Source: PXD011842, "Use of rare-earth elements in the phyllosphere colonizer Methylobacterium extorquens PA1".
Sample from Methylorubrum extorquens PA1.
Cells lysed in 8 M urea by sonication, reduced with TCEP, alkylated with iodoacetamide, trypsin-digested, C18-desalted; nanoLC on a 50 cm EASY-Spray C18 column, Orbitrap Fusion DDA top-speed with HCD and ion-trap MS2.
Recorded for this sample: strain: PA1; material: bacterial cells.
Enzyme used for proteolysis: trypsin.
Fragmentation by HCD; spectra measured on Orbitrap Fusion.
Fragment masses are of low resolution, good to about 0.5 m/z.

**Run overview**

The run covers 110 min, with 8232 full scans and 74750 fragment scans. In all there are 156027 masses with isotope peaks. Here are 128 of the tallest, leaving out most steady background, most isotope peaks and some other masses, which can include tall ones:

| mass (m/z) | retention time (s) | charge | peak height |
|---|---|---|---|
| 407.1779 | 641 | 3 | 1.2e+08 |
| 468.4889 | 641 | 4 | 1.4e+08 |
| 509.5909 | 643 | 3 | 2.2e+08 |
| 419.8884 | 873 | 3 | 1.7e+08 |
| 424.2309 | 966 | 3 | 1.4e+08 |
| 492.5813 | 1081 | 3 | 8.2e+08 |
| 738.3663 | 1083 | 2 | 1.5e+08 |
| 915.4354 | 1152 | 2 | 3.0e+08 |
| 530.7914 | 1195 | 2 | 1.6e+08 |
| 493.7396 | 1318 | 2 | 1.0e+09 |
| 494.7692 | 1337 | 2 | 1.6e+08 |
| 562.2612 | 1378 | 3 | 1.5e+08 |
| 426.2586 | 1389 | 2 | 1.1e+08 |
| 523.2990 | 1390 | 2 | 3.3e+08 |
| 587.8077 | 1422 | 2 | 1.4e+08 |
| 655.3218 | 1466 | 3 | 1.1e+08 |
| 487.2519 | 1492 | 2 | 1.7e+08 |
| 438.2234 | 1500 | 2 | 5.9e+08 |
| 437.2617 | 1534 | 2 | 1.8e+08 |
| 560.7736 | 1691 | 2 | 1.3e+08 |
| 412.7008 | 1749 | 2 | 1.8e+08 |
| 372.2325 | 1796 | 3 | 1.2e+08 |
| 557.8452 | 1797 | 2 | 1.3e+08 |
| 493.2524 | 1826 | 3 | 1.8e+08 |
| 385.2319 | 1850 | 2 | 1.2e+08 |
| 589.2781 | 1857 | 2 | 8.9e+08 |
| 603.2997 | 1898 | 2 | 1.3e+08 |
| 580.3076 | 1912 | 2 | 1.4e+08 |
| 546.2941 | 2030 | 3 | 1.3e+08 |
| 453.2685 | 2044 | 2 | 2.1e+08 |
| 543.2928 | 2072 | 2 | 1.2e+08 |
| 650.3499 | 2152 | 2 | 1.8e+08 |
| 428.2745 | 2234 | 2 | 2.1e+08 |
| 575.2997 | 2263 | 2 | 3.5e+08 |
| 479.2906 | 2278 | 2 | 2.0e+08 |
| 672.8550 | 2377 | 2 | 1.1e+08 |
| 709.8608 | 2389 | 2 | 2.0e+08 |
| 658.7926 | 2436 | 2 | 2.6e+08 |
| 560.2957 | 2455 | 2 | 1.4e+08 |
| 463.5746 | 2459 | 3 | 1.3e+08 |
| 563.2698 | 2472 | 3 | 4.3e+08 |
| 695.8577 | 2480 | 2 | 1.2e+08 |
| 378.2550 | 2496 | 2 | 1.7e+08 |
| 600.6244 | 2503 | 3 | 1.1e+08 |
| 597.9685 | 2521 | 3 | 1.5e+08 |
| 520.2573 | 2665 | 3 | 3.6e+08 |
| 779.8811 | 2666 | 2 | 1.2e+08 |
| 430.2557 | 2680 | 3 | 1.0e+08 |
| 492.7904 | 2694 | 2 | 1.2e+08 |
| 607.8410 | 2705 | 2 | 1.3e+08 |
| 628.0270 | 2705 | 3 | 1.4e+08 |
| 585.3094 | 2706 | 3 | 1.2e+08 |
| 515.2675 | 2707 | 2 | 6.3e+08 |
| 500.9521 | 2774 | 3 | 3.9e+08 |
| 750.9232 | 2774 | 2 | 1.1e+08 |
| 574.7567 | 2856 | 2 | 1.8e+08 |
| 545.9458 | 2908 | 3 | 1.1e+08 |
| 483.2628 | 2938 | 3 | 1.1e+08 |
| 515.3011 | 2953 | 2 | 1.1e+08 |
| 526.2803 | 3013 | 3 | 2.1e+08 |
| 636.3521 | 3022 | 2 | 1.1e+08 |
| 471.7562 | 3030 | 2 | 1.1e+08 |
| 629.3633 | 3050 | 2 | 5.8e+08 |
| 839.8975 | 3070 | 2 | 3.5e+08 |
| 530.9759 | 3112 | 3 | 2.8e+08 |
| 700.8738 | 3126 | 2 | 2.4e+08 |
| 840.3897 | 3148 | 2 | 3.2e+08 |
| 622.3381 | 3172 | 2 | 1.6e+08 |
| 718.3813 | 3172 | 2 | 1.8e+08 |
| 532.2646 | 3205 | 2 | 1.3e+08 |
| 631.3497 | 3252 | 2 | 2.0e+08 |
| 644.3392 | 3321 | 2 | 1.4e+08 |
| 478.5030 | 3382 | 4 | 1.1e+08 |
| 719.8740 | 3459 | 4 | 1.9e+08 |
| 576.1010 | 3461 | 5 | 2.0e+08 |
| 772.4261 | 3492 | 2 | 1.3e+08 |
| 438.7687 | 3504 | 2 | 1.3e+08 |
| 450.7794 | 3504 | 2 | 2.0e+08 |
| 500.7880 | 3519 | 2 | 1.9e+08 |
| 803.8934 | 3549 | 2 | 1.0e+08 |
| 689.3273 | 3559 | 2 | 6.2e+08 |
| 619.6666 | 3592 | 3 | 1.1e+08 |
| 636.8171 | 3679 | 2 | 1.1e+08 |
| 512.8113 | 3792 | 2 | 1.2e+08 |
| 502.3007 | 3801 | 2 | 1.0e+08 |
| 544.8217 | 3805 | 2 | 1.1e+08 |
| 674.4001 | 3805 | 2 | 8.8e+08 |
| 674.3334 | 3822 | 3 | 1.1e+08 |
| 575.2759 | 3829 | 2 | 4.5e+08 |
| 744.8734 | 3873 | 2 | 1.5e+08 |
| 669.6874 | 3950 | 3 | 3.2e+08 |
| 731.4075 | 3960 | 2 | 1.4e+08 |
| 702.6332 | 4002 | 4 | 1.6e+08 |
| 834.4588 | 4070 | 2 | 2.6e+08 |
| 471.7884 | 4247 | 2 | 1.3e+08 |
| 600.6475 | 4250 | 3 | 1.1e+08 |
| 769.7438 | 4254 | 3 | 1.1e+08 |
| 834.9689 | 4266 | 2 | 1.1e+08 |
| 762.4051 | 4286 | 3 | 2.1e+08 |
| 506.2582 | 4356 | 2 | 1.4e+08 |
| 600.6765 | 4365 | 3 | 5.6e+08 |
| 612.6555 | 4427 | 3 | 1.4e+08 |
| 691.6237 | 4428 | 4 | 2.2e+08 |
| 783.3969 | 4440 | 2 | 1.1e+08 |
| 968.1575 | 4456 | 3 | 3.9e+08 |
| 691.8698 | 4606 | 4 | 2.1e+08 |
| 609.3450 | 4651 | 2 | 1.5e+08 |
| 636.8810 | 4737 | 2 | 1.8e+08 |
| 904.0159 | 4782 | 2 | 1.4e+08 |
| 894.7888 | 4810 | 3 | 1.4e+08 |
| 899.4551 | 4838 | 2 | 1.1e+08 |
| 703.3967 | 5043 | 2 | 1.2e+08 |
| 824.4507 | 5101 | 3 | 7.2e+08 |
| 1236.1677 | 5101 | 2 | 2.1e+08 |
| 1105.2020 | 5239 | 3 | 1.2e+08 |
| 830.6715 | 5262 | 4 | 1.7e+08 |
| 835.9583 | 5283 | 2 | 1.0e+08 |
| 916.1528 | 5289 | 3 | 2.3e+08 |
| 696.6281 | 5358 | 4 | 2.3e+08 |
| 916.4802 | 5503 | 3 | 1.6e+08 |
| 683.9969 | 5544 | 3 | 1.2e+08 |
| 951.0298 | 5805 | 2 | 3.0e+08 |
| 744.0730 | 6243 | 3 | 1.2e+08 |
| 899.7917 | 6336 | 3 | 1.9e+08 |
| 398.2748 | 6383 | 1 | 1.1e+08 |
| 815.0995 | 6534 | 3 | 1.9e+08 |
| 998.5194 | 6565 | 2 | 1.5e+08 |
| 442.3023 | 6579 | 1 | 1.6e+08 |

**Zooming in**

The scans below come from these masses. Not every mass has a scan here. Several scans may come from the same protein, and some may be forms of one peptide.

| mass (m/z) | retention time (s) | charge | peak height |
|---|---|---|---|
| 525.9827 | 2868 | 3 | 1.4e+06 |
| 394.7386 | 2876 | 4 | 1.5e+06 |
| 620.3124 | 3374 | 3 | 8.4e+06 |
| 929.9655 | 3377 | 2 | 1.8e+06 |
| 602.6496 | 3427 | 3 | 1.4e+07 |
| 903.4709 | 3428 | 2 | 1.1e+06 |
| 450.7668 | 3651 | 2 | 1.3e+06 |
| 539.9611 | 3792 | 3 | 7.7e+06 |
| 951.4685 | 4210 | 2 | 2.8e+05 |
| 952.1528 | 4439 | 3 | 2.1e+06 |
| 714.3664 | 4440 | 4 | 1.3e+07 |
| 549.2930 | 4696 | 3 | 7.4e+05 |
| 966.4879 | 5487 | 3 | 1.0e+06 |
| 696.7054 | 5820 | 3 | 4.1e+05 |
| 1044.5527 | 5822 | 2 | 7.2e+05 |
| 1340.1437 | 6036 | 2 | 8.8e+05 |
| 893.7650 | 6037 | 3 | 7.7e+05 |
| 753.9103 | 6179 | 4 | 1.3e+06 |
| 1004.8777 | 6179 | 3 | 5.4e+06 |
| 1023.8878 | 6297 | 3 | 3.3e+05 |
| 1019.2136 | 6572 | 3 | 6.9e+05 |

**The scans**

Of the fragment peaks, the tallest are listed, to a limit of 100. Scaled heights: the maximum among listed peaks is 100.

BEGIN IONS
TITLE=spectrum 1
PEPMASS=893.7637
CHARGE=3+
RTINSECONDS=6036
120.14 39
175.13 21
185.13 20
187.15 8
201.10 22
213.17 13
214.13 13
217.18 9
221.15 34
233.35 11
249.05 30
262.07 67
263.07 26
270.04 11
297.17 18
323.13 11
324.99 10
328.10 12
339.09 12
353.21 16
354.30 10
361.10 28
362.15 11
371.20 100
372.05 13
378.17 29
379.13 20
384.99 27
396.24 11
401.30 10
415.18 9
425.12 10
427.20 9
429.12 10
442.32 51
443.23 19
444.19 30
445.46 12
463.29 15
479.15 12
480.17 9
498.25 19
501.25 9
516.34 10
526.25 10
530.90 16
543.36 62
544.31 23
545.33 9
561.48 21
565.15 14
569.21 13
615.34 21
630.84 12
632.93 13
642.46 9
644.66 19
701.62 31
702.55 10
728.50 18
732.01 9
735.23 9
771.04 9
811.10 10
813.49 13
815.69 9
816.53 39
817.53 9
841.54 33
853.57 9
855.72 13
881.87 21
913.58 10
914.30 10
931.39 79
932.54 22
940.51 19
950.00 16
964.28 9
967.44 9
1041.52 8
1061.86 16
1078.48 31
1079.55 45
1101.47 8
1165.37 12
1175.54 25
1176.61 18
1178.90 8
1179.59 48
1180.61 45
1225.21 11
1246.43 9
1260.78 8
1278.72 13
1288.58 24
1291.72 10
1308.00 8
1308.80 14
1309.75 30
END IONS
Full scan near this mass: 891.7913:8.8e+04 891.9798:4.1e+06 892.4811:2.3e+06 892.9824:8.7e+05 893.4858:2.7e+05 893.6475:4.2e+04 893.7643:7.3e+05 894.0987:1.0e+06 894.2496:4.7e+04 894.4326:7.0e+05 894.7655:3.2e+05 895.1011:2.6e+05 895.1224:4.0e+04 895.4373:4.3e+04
Annotated peaks:
  120.14 imm(F)
  175.13 y1
  262.07 b2
  353.21 y3-H2O
  361.10 b3
  371.20 y3
  372.05 y3 iso1
  442.32 y4
  443.23 y4 iso1
  444.19 b4-H2O
  543.36 y5
  544.31 y5 iso1
  561.48 b5
  701.62 b13 2+ or y7
  816.53 y8
  817.53 y8 iso1
  931.39 y9
  1078.48 y10
  1175.54 b11
  1176.61 b11 iso1
  1179.59 y11
  1278.72 y12
  1288.58 b12
Putative IDs:
#1 FNVTVDPDGDDLLVTFDDGTTAPVR (prob. 99%)
Protein: propionyl-CoA carboxylase (Mchl_3221, B7KT29, Methylorubrum extorquens)

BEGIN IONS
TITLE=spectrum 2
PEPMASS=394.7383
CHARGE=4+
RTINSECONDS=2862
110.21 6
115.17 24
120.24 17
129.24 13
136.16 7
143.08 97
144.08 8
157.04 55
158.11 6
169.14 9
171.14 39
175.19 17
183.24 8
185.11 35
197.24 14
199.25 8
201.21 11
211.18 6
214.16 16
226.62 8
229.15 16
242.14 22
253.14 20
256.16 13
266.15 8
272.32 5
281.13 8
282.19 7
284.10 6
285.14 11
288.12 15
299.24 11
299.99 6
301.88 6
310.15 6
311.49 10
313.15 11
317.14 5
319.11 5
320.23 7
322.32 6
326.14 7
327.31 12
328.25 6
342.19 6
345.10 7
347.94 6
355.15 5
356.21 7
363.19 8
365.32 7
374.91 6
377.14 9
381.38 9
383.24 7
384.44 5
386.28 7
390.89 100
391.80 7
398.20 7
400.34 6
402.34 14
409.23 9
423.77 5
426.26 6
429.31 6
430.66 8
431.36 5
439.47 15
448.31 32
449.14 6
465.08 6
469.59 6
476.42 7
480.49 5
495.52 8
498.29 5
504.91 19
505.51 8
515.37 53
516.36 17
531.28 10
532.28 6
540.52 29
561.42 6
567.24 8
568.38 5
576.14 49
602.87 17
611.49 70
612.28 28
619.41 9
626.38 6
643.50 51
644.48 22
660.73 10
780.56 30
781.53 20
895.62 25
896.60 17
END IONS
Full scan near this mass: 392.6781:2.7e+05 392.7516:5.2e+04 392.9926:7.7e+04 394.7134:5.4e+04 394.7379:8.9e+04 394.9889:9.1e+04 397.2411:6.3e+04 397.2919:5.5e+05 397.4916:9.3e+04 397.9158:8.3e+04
Annotated peaks:
  110.21 imm(H)
  175.19 y1
  185.11 b2
  256.16 b3
  288.12 y2
  327.31 a4
  402.34 y3
  426.26 b5
  439.47 y7-H2O 2+
  448.31 y7 2+
  504.91 y8 2+
  515.37 y4
  516.36 y4 iso1
  531.28 b11 2+ or y9-H2O 2+
  540.52 y9 2+
  576.14 y10 2+
  611.49 y11 2+
  643.50 y5
  644.48 y5 iso1
  780.56 y6
  781.53 y6 iso1
  895.62 y7
  896.60 y7 iso1
Putative IDs:
#1 LAAVAAAIDHKLNIR (prob. 99%)
Protein: propionyl-CoA carboxylase (Mchl_3221, B7KT29, Methylorubrum extorquens)

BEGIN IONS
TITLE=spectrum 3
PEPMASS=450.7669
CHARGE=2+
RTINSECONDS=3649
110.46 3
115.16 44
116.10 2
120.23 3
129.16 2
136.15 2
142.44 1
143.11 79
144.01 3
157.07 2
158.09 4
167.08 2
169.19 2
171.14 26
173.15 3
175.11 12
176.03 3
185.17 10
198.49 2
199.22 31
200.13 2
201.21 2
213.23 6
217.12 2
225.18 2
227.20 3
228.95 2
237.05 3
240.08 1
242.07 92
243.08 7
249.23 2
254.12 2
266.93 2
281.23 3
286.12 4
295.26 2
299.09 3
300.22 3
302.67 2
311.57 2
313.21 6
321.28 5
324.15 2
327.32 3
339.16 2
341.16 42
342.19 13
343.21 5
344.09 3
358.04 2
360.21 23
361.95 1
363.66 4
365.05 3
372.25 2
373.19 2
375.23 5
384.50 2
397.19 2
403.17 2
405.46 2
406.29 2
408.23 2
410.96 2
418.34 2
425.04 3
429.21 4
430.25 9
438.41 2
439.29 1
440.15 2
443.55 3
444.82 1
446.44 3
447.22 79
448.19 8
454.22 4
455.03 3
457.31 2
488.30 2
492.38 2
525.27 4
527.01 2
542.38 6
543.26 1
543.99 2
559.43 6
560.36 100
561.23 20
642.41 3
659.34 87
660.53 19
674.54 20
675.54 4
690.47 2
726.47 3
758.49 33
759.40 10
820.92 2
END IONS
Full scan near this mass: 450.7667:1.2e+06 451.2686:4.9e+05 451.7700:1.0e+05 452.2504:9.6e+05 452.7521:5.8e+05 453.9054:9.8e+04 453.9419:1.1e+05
Annotated peaks:
  115.16 a1
  143.11 b1
  158.09 y1-NH3
  175.11 y1
  242.07 b2
  286.12 y2-NH3
  313.21 a3
  341.16 b3
  360.21 y3
  429.21 y4-H2O
  430.25 y4-NH3
  447.22 y4
  448.19 y4 iso1
  454.22 b4
  542.38 y5-H2O
  560.36 y5
  561.23 y5 iso1
  659.34 y6
  660.53 y6 iso1
  726.47 b7
  758.49 y7
  759.40 y7 iso1
Putative IDs:
#1 [Carbamyl]-VVVLSGQR (prob. 90%)
Protein: propionyl-CoA carboxylase (Mchl_3221, B7KT29, Methylorubrum extorquens)

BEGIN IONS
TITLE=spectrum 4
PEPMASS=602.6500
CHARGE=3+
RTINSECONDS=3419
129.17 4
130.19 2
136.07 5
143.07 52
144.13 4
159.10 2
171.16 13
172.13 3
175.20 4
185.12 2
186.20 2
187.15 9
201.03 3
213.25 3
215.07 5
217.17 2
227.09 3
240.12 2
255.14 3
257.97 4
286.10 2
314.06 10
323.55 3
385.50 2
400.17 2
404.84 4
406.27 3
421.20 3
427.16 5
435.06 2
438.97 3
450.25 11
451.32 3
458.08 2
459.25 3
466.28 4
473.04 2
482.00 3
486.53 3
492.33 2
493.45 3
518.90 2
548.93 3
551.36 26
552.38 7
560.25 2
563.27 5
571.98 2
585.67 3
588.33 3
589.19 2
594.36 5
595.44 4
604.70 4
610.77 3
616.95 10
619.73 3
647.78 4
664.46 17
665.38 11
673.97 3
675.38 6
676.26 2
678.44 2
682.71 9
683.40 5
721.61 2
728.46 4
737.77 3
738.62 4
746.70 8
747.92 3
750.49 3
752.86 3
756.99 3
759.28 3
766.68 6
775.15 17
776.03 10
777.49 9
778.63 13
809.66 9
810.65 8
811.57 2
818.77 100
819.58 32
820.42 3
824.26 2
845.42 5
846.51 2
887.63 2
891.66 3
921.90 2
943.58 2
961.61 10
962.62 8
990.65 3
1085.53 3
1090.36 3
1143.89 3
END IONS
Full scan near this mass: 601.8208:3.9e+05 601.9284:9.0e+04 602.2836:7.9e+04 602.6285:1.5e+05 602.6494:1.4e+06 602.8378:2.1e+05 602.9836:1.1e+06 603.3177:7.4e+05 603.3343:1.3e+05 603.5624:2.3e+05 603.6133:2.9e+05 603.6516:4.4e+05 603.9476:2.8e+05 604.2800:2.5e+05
Annotated peaks:
  143.07 a2
  171.16 b2
  175.20 y1
  450.25 y3
  451.32 y3 iso1
  551.36 y4
  552.38 y4 iso1
  616.95 y10 2+
  664.46 y5
  682.71 y11 2+
  775.15 y13 2+
  777.49 y6
  809.66 y14-H2O 2+
  818.77 y14 2+
  845.42 b8
  961.61 y8
Putative IDs:
#1 GISGQMRDPSLLTFQR (prob. 99%)
Protein: propionyl-CoA carboxylase (Mchl_3221, B7KT29, Methylorubrum extorquens)

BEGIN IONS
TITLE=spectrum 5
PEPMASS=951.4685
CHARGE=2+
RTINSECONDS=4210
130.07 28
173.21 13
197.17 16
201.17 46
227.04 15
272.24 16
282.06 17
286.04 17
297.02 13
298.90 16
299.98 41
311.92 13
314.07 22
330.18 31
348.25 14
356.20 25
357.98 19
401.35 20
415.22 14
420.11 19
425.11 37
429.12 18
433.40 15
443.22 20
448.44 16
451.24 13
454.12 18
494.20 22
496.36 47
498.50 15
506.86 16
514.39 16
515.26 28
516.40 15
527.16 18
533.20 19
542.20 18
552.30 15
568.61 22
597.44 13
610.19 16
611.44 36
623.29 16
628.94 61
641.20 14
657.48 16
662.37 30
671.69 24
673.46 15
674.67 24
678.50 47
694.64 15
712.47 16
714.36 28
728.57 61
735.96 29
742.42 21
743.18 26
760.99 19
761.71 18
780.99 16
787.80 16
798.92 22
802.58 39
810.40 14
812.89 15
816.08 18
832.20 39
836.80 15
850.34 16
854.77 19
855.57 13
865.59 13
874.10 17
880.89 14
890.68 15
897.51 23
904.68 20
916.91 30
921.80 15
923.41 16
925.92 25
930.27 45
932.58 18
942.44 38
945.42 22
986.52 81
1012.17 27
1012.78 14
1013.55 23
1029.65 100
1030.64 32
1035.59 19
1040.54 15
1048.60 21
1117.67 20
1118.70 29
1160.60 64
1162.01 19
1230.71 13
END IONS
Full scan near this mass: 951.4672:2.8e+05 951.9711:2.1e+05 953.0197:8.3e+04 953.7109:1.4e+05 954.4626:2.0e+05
Annotated peaks: -
Putative IDs: unassigned

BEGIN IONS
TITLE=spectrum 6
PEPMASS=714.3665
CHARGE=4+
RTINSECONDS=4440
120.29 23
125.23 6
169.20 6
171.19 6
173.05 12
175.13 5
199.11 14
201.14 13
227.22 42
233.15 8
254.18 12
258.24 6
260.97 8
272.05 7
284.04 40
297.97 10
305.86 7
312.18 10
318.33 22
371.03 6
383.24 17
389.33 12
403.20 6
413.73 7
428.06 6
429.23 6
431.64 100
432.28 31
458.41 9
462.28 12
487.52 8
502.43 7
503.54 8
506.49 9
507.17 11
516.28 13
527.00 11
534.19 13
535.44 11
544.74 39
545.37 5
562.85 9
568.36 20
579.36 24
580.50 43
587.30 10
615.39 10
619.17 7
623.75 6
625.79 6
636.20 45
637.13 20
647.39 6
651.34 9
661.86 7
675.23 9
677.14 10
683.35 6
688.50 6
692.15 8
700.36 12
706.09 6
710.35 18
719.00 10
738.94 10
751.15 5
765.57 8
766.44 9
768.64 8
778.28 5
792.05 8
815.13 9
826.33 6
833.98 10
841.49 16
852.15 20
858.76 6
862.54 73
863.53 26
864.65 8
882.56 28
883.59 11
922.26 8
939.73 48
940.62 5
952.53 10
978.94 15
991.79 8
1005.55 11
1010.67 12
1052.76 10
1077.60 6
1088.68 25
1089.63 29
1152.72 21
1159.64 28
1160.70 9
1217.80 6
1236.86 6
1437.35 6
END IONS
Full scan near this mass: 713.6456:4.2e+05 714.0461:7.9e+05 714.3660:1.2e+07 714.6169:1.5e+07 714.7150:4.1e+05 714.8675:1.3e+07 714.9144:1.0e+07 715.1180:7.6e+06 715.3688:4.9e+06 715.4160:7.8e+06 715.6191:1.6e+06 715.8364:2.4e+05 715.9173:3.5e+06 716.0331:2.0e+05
Annotated peaks:
  175.13 y1
  201.14 b2
  312.18 y2
  383.24 y3
  431.64 y8 2+
  503.54 b9 2+
  544.74 y10 2+
  579.36 y5
  580.50 y11 2+
  738.94 y14 2+
  765.57 y7
  792.05 b14 2+
  852.15 y16 2+ or y23 3+
  862.54 y8
  863.53 y8 iso1
  1005.55 b9
  1088.68 y10
  1152.72 b10
  1159.64 y11
  1160.70 y11 iso1
  1236.86 b23 2+
Putative IDs:
#1 LSTGFIKEEFPEGFIAPEPEGPVAHR (prob. 99%)
Protein: propionyl-CoA carboxylase (Mchl_3221, B7KT29, Methylorubrum extorquens)

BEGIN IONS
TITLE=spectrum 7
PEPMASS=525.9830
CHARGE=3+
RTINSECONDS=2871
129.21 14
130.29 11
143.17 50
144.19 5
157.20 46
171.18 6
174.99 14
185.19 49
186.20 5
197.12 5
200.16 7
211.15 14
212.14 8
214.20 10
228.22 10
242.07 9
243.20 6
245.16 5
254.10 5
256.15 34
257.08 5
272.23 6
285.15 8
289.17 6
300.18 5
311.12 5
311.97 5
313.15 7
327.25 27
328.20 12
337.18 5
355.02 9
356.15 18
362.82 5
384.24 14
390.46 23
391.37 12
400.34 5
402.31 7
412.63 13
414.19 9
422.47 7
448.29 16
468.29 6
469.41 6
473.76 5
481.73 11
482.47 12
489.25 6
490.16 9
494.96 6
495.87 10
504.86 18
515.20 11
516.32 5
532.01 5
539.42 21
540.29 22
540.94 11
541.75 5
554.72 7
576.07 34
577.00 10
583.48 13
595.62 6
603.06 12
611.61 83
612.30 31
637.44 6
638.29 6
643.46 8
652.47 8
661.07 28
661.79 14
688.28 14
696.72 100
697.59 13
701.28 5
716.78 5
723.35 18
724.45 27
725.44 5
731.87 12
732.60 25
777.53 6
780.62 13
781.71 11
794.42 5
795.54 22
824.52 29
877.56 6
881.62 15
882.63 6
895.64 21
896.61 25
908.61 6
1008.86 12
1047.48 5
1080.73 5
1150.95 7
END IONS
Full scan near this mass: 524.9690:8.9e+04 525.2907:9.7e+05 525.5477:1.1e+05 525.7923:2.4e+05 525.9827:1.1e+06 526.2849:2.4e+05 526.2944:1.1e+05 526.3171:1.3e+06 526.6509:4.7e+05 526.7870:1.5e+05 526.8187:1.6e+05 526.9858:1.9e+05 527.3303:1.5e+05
Same neutral mass as scan 2, in a different charge state and at about the same time. The peaks in common include that scan's y5, y6, y7, y7 2+, y8 2+, y9 2+, y10 2+ and y11 2+.
Annotated peaks:
  157.20 a2 or y1-H2O
  174.99 y1
  185.19 b2
  228.22 a3
  256.15 b3
  327.25 a4
  384.24 y3-H2O or y10 3+
  402.31 y3
  448.29 y7 2+
  504.86 y8 2+
  515.20 y4
  516.32 y4 iso1
  540.29 y9 2+
  576.07 y10 2+
  611.61 y11 2+
  643.46 y5
  661.07 y12 2+
  696.72 y13 2+
  731.87 y14 2+
  780.62 y6
  895.64 y7
Putative IDs:
#1 LAAVAAAIDHKLNIR (prob. 99%)
Protein: propionyl-CoA carboxylase (Mchl_3221, B7KT29, Methylorubrum extorquens)

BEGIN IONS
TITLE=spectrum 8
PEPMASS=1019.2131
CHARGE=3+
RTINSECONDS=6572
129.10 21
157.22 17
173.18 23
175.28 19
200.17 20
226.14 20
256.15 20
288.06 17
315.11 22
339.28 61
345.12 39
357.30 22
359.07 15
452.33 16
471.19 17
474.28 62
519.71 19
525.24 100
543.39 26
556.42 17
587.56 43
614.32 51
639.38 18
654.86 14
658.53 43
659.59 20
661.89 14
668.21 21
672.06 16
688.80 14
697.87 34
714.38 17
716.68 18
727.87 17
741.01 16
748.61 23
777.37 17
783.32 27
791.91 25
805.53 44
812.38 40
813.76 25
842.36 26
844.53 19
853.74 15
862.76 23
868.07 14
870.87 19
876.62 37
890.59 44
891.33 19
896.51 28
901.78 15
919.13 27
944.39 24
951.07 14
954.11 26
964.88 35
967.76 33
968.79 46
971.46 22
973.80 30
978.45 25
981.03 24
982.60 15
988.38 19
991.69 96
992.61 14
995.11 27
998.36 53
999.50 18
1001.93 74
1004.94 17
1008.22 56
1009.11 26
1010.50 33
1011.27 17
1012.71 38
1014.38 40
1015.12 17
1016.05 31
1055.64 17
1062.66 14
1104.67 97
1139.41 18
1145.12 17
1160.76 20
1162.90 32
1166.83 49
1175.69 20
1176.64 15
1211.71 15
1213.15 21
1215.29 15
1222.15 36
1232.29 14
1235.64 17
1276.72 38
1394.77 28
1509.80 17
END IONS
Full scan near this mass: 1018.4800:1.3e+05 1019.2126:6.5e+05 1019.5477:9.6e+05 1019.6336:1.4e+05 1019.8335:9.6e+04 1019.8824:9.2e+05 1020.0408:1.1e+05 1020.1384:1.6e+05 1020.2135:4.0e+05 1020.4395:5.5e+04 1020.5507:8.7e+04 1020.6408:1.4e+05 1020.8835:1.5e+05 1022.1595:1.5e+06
Annotated peaks:
  157.22 b1 or y1-H2O
  173.18 y3 2+
  175.28 y1
  256.15 b2
  339.28 b3-H2O
  345.12 y3
  357.30 b3
  474.28 y4
  543.39 b4
  587.56 y5
  614.32 b5
  658.53 y6
  659.59 y6 iso1
  697.87 b12 2+
  805.53 y7
  812.38 b7
  876.62 y8
  890.59 b16 2+
  968.79 b8
  988.38 y19 2+
  991.69 y9
  992.61 y9 iso1
  1104.67 y10
  1175.69 y11
  1176.64 y11 iso1
  1222.15 y23 2+
  1235.64 b23 2+
  1276.72 y12
  1394.77 b12
  1509.80 b13
Putative IDs:
#1 [Carbamyl]-LVTWAPTRLEAIDAQATALDAFAIEGIR (prob. 90%)
Protein: propionyl-CoA carboxylase (Mchl_3221, B7KT29, Methylorubrum extorquens)

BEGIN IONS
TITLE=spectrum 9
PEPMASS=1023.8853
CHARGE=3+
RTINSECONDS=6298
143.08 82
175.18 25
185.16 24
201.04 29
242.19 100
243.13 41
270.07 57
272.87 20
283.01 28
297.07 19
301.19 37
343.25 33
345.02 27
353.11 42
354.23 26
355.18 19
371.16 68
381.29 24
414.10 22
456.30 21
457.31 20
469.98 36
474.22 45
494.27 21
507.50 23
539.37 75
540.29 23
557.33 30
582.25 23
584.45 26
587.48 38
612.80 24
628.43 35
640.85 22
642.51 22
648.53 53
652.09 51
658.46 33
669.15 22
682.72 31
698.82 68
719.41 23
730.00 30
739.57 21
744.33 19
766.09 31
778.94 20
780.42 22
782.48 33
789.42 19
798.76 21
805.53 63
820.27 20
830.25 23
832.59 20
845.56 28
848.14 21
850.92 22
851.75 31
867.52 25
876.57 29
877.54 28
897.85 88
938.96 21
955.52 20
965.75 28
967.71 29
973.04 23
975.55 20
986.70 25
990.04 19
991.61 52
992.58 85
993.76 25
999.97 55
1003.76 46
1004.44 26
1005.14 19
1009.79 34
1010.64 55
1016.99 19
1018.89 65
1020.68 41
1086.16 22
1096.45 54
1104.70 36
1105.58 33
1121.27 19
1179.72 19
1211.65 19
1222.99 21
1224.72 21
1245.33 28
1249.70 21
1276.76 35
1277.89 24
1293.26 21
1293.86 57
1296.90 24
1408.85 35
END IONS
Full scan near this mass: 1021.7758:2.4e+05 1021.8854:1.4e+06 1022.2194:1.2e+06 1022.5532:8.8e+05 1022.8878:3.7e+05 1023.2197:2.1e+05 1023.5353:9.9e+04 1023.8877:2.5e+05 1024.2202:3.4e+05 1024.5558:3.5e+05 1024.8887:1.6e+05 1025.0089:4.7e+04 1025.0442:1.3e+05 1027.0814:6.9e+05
Relative to scan 8, the neutral mass is about 14.02 Da heavier. The peaks in common include that scan's y4, y5, y6, y7, y8, y9, y10 and y12. Moved by the same mass, divided by the ion's charge: that scan's b3 to 371.16, b4 to 557.33, b5 to 628.43, b12 to 1408.85, b16 2+ to 897.85.
Annotated peaks:
  143.08 a1
  175.18 y1
  242.19 a2
  343.25 a3
  371.16 b3
  456.30 y4-H2O
  474.22 y4
  557.33 b4
  587.48 y5
  612.80 b10 2+
  628.43 b5
  648.53 b11 2+
  658.46 y6
  805.53 y7
  876.57 y8
  897.85 b16 2+
  991.61 y9
  1104.70 y10
  1224.72 b10
  1276.76 y12
  1277.89 y12 iso1
  1408.85 b12
Putative IDs:
#1 [Carbamidomethyl]-LVTWAPTRLEAIDAQATALDAFAIEGIR (prob. 75%)
Protein: propionyl-CoA carboxylase (Mchl_3221, B7KT29, Methylorubrum extorquens), if the peptide is right

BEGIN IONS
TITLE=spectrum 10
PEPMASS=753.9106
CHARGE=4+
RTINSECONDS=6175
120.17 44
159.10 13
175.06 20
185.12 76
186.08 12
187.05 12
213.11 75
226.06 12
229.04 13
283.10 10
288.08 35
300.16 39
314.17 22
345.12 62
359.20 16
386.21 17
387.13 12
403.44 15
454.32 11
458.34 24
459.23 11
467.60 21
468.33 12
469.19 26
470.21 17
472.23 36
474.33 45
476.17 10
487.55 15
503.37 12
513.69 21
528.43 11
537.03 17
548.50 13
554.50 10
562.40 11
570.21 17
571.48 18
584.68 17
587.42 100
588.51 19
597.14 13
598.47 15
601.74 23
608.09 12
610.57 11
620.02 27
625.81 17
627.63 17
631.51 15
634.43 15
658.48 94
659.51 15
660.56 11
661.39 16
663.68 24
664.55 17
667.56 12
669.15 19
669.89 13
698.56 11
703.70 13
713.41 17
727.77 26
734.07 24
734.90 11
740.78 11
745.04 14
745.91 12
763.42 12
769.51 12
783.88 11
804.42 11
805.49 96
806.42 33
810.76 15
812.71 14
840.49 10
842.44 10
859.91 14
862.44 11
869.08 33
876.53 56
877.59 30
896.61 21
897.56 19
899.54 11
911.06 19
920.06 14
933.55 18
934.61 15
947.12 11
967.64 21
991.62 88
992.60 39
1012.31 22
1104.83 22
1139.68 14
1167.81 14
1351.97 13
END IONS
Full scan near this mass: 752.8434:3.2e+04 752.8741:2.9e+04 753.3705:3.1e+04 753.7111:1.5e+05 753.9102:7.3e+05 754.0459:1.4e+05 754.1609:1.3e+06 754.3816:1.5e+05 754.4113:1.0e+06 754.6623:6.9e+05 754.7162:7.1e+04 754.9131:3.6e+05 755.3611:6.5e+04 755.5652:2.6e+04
Against scan 8, this peptide measures about 43.00 Da lighter. The peaks in common include scan 8's y1, y3, y4, y5, y6, y7, y8 and y9. Shifted by that mass, divided by the ion's charge: that scan's b2 to 213.11, b3 to 314.17, b5 to 571.48, b12 to 1351.97, b16 2+ to 869.08.
Annotated peaks:
  120.17 imm(F)
  159.10 imm(W)
  175.06 y1
  185.12 a2
  213.11 b2
  288.08 y2
  314.17 b3
  345.12 y3
  403.44 y7 2+
  474.33 y4
  571.48 b5
  587.42 y5
  588.51 y5 iso1
  620.02 b11 2+
  658.48 y6
  659.51 y6 iso1
  734.07 b13 2+
  769.51 b7 or b14 2+
  805.49 y7
  806.42 y7 iso1
  869.08 b16 2+
  876.53 y8
  877.59 y8 iso1
  991.62 y9
  992.60 y9 iso1
  1104.83 b21 2+ or y10
  1167.81 b10
  1351.97 b12
Putative IDs:
#1 LVTWAPTRLEAIDAQATALDAFAIEGIR (prob. 99%)
Protein: propionyl-CoA carboxylase (Mchl_3221, B7KT29, Methylorubrum extorquens)

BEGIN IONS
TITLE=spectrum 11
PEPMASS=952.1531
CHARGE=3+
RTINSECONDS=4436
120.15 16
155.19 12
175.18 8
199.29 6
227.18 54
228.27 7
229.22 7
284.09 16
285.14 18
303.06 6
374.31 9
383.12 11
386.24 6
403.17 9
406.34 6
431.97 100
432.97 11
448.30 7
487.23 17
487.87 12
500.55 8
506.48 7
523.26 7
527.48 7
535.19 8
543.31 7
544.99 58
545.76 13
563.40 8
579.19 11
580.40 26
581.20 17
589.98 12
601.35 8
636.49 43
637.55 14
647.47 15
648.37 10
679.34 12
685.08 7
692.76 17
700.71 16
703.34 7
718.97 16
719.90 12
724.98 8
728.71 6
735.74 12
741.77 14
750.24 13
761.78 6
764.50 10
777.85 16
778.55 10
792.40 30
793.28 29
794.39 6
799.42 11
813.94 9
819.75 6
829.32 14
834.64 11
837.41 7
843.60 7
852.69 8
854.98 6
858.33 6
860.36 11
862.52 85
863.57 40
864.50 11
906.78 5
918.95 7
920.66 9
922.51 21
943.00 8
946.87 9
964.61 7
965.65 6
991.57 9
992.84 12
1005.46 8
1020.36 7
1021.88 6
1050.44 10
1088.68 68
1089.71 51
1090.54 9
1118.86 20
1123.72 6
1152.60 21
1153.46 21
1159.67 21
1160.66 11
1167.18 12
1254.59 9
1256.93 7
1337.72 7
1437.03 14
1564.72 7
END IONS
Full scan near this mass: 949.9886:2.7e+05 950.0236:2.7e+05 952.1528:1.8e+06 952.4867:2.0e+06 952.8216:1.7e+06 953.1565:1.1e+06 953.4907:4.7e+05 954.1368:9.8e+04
The same neutral mass as scan 6, at another charge and at about the same time. Shared peaks include scan 6's y3, y5, y8, y8 2+, y10, y10 2+, y11 and y11 2+.
Annotated peaks:
  120.15 imm(F)
  175.18 y1
  374.31 b7 2+
  383.12 y3
  431.97 y8 2+
  506.48 b5
  544.99 y10 2+
  579.19 y5
  580.40 y11 2+
  601.35 b6-H2O
  636.49 y6
  637.55 y6 iso1
  862.52 y8
  863.57 y8 iso1
  991.57 y9
  1005.46 b9
  1088.68 y10
  1089.71 y10 iso1
  1118.86 y20 2+
  1152.60 b10
  1159.67 y11
  1160.66 y11 iso1
Putative IDs:
#1 LSTGFIKEEFPEGFIAPEPEGPVAHR (prob. 99%)
Protein: propionyl-CoA carboxylase (Mchl_3221, B7KT29, Methylorubrum extorquens)

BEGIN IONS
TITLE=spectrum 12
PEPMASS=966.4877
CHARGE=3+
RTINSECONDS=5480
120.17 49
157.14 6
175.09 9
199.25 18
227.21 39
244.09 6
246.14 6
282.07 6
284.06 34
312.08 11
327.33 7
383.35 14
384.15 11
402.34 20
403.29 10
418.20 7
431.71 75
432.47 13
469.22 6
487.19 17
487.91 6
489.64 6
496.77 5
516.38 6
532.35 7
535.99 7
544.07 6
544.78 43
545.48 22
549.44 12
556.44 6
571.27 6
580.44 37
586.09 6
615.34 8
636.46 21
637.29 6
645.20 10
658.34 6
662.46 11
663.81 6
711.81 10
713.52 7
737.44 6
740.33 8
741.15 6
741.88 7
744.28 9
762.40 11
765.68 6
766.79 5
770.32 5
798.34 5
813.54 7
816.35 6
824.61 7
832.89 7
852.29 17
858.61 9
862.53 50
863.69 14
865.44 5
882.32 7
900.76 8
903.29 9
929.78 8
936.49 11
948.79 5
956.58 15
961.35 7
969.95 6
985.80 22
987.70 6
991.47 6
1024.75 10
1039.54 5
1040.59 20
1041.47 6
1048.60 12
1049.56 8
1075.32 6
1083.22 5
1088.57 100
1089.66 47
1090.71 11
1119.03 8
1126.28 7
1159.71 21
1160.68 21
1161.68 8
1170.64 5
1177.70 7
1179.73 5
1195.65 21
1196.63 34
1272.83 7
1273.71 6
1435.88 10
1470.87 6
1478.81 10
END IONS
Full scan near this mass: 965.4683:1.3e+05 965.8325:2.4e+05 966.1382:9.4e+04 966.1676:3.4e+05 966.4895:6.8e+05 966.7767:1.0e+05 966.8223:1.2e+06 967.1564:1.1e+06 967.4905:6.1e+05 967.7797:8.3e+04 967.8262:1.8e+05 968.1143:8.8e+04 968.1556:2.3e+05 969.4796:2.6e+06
Compared with scan 11, this peptide measures about 43.00 Da heavier. Recurring here: scan 11's y3, y6, y8, y8 2+, y10, y10 2+, y11 and y11 2+. Shifted by that mass: that scan's b5 to 549.44, b9 to 1048.60, b10 to 1195.65.
Annotated peaks:
  120.17 imm(F)
  157.14 b1
  175.09 y1
  244.09 b2
  327.33 b3-H2O
  383.35 y3
  402.34 b4
  431.71 y8 2+
  544.78 y10 2+
  549.44 b5
  580.44 y11 2+
  636.46 y6
  637.29 y6 iso1
  662.46 b6
  813.54 b14 2+
  852.29 y16 2+
  862.53 y8
  863.69 y8 iso1
  1048.60 b9
  1049.56 b9 iso1
  1088.57 y10
  1089.66 y10 iso1
  1159.71 y11
  1177.70 b10-H2O
  1195.65 b10
  1272.83 y12
  1273.71 y12 iso1
  1478.81 b13
Putative IDs:
#1 [Carbamyl]-LSTGFIKEEFPEGFIAPEPEGPVAHR (prob. 80%)
Protein: propionyl-CoA carboxylase (Mchl_3221, B7KT29, Methylorubrum extorquens), if the peptide is right

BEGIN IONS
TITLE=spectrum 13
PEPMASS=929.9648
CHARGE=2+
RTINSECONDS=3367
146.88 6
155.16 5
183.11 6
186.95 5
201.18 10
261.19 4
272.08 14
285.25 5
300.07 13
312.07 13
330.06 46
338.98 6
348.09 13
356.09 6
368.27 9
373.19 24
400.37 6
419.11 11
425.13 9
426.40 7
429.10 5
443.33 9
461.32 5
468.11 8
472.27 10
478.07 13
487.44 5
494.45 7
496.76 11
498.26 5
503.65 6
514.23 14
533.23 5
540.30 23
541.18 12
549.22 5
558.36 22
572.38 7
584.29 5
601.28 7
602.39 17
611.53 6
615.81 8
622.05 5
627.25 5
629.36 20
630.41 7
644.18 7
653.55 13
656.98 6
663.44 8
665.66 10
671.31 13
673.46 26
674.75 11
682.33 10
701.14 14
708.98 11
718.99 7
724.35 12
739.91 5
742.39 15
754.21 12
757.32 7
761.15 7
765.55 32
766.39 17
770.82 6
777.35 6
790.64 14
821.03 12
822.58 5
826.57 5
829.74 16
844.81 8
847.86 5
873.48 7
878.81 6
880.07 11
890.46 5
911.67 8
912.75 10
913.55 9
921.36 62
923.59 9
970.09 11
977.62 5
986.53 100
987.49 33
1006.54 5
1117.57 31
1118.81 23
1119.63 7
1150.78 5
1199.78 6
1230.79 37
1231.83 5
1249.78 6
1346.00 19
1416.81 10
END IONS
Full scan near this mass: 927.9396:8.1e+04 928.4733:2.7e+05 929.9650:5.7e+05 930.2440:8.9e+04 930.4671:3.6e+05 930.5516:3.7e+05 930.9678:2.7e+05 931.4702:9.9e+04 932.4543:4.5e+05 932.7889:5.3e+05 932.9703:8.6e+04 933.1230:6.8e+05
Annotated peaks:
  183.11 b2-H2O
  201.18 b2
  312.07 b3-H2O
  330.06 b3
  348.09 y4
  419.11 y5
  425.13 b4-H2O
  443.33 b4
  514.23 b5
  533.23 y6
  601.28 a6
  615.81 y12 2+
  629.36 b6
  630.41 b6 iso1
  673.46 y13 2+
  708.98 y14 2+
  724.35 b7-H2O
  742.39 b7
  765.55 y15 2+
  790.64 y8
  873.48 b8
  921.36 precursor-H2O 2+
  986.53 y10
  987.49 y10 iso1
  1117.57 y11
  1230.79 y12
  1231.83 y12 iso1
  1416.81 y14
Putative IDs:
#1 EAELADLMPVKENAGSGK (prob. 99%)
Protein: propionyl-CoA carboxylase (Mchl_3221, B7KT29, Methylorubrum extorquens)

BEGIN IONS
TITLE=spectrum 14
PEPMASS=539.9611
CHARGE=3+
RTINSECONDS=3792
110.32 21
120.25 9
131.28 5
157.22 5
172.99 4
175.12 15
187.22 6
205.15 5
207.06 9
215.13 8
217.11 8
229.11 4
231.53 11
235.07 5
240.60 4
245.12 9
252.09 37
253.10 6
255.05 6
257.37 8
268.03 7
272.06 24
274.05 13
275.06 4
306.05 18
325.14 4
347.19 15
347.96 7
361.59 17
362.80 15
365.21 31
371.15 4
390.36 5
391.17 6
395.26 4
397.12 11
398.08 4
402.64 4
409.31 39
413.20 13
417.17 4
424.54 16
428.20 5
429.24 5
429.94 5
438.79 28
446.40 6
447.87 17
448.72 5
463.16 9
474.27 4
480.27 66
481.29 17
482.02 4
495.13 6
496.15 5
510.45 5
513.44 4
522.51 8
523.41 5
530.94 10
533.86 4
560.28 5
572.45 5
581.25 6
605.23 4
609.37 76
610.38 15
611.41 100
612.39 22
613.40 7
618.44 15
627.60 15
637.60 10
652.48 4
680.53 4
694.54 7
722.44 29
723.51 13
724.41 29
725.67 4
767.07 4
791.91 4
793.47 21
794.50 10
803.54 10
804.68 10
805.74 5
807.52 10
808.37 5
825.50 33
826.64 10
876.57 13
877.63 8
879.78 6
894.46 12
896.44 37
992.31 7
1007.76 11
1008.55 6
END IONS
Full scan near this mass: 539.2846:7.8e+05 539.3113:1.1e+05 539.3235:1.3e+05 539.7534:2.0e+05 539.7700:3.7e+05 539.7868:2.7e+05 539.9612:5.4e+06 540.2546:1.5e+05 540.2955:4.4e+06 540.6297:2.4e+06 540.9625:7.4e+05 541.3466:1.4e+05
Annotated peaks:
  120.25 imm(F)
  175.12 y1
  205.15 y3 2+
  235.07 b2-NH3
  252.09 b2
  272.06 y2
  347.19 b3-H2O
  365.21 b3
  397.12 b7 2+
  409.31 y3
  413.20 y7 2+
  438.79 b8-H2O 2+
  447.87 b8 2+
  480.27 y4
  481.29 y4 iso1
  609.37 b5
  610.38 b5 iso1
  611.41 y5
  612.39 y5 iso1
  627.60 y11 2+
  722.44 b6 or b13 2+
  724.41 y6
  793.47 b7
  794.50 b7 iso1
  825.50 y7
  826.64 y7 iso1
  894.46 b8
  896.44 y8
Putative IDs:
#1 HNIPFLATLMAHPR (prob. 99%)
Protein: propionyl-CoA carboxylase (Mchl_3221, B7KT29, Methylorubrum extorquens)

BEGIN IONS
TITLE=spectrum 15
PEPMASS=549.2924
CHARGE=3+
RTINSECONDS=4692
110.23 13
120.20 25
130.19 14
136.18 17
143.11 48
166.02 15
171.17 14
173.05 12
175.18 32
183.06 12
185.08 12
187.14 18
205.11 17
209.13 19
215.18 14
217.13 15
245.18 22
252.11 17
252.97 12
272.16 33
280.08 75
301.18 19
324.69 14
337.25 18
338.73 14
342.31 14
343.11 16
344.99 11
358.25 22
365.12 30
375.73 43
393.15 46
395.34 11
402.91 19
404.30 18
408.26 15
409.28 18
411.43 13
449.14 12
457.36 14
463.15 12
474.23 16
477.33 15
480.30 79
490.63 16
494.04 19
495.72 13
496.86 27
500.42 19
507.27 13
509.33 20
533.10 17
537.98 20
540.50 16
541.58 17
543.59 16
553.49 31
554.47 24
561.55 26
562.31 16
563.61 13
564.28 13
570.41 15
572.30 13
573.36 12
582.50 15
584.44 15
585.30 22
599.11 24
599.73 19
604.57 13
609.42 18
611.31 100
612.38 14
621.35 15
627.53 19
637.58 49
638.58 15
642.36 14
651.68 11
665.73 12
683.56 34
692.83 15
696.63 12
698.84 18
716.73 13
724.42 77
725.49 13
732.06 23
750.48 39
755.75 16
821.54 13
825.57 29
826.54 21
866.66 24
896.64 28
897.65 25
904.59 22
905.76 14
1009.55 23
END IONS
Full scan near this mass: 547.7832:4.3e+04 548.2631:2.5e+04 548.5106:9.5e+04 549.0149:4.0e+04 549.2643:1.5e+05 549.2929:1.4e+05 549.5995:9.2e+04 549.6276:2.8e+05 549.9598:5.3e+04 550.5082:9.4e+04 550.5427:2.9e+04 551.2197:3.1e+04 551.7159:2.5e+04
Relative to scan 14, this peptide measures about 27.99 Da heavier. Recurring here: that scan's y1, y2, y3, y4, y5, y6, y7 and y11 2+. Moved by the same mass, divided by the ion's charge: scan 14's b2 to 280.08, b3 to 393.15, b7 to 821.54, b7 2+ to 411.43.
Annotated peaks:
  110.23 imm(H)
  120.20 imm(F)
  166.02 b1
  175.18 y1
  252.11 a2
  272.16 y2
  280.08 b2
  375.73 b6 2+
  393.15 b3
  409.28 y3
  411.43 b7 2+
  480.30 y4
  611.31 y5
  612.38 y5 iso1
  627.53 y11 2+
  724.42 y6
  725.49 y6 iso1
  750.48 b6
  821.54 b7
  825.57 y7
  1009.55 y9
Putative IDs:
#1 [Formyl]-HNIPFLATLMAHPR (prob. 85%)
Protein: propionyl-CoA carboxylase (Mchl_3221, B7KT29, Methylorubrum extorquens)

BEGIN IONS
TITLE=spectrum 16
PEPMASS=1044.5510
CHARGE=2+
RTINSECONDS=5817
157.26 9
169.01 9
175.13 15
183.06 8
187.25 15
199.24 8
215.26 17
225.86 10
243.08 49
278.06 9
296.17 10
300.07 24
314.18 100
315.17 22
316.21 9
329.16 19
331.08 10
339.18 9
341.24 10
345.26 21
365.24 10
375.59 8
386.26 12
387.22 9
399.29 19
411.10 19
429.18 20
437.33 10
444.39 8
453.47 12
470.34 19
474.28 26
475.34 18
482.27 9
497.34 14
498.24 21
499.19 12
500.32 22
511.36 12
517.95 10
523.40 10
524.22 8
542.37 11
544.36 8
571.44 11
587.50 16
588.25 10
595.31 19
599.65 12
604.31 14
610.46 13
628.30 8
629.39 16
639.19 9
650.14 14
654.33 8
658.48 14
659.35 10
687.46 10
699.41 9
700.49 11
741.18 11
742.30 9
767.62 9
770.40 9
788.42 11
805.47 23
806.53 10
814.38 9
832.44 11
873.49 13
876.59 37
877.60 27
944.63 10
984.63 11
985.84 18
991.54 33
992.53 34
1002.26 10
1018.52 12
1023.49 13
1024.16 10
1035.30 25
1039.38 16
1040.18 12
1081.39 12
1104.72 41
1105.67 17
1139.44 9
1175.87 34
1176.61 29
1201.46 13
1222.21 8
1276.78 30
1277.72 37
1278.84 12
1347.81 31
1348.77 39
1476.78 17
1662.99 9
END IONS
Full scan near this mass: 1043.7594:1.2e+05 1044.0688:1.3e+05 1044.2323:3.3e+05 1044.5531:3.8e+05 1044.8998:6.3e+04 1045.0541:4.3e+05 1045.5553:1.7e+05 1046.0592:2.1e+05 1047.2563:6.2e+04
Against scan 10, this peptide measures about 924.53 Da lighter. The peaks in common include scan 10's y1, y3, y4, y5, y6, y7, y8 and y9. Moved by the same mass: scan 10's b10 to 243.08 (b2 here).
Annotated peaks:
  175.13 y1
  215.26 a2
  243.08 b2
  296.17 b3-H2O
  314.18 b3
  345.26 y3
  399.29 a4
  474.28 y4
  542.37 b5
  587.50 y5
  595.31 b6-H2O
  658.48 y6
  788.42 y7-NH3
  805.47 y7
  806.53 y7 iso1
  876.59 y8
  877.60 y8 iso1
  984.63 b10
  991.54 y9
  1104.72 y10
  1105.67 y10 iso1
  1175.87 y11
  1276.78 y12
  1347.81 y13
Putative IDs:
#1 LEAIDAQATALDAFAIEGIR (prob. 99%)
Protein: propionyl-CoA carboxylase (Mchl_3221, B7KT29, Methylorubrum extorquens)

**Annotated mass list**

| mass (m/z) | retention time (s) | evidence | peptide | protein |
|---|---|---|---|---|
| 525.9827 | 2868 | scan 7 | LAAVAAAIDHKLNIR | propionyl-CoA carboxylase (B7KT29) |
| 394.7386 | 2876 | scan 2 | LAAVAAAIDHKLNIR | propionyl-CoA carboxylase (B7KT29) |
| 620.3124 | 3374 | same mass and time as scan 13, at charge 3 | EAELADLMPVKENAGSGK | propionyl-CoA carboxylase (B7KT29) |
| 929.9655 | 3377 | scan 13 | EAELADLMPVKENAGSGK | propionyl-CoA carboxylase (B7KT29) |
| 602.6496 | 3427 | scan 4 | GISGQMRDPSLLTFQR | propionyl-CoA carboxylase (B7KT29) |
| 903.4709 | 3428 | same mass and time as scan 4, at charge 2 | GISGQMRDPSLLTFQR | propionyl-CoA carboxylase (B7KT29) |
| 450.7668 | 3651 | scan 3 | [Carbamyl]-VVVLSGQR | propionyl-CoA carboxylase (B7KT29) |
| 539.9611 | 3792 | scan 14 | HNIPFLATLMAHPR | propionyl-CoA carboxylase (B7KT29) |
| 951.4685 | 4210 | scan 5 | unknown | - |
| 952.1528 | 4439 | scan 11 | LSTGFIKEEFPEGFIAPEPEGPVAHR | propionyl-CoA carboxylase (B7KT29) |
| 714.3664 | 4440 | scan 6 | LSTGFIKEEFPEGFIAPEPEGPVAHR | propionyl-CoA carboxylase (B7KT29) |
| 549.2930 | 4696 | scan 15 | [Formyl]-HNIPFLATLMAHPR | propionyl-CoA carboxylase (B7KT29) |
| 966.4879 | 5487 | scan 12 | [Carbamyl]-LSTGFIKEEFPEGFIAPEPEGPVAHR (uncertain) | propionyl-CoA carboxylase (B7KT29), if the peptide is right |
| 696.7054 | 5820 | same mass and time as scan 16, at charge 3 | LEAIDAQATALDAFAIEGIR | propionyl-CoA carboxylase (B7KT29) |
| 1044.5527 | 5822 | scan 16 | LEAIDAQATALDAFAIEGIR | propionyl-CoA carboxylase (B7KT29) |
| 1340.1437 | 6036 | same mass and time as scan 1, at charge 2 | FNVTVDPDGDDLLVTFDDGTTAPVR | propionyl-CoA carboxylase (B7KT29) |
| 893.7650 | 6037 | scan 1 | FNVTVDPDGDDLLVTFDDGTTAPVR | propionyl-CoA carboxylase (B7KT29) |
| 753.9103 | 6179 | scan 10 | LVTWAPTRLEAIDAQATALDAFAIEGIR | propionyl-CoA carboxylase (B7KT29) |
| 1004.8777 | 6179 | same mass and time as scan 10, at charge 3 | LVTWAPTRLEAIDAQATALDAFAIEGIR | propionyl-CoA carboxylase (B7KT29) |
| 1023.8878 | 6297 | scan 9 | [Carbamidomethyl]-LVTWAPTRLEAIDAQATALDAFAIEGIR (uncertain) | propionyl-CoA carboxylase (B7KT29), if the peptide is right |
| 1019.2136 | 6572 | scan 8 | [Carbamyl]-LVTWAPTRLEAIDAQATALDAFAIEGIR | propionyl-CoA carboxylase (B7KT29) |

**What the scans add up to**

- Scans 1, 2, 3, 4, 6, 7, 8, 10, 11, 13, 14, 15 and 16: 9 peptides of propionyl-CoA carboxylase (Mchl_3221, B7KT29, Methylorubrum extorquens). These scans cover residues 394-435, 441-481, 484-499, 502-534 and 582-599 of its 667 residues. Scans 9 and 12 may belong here too.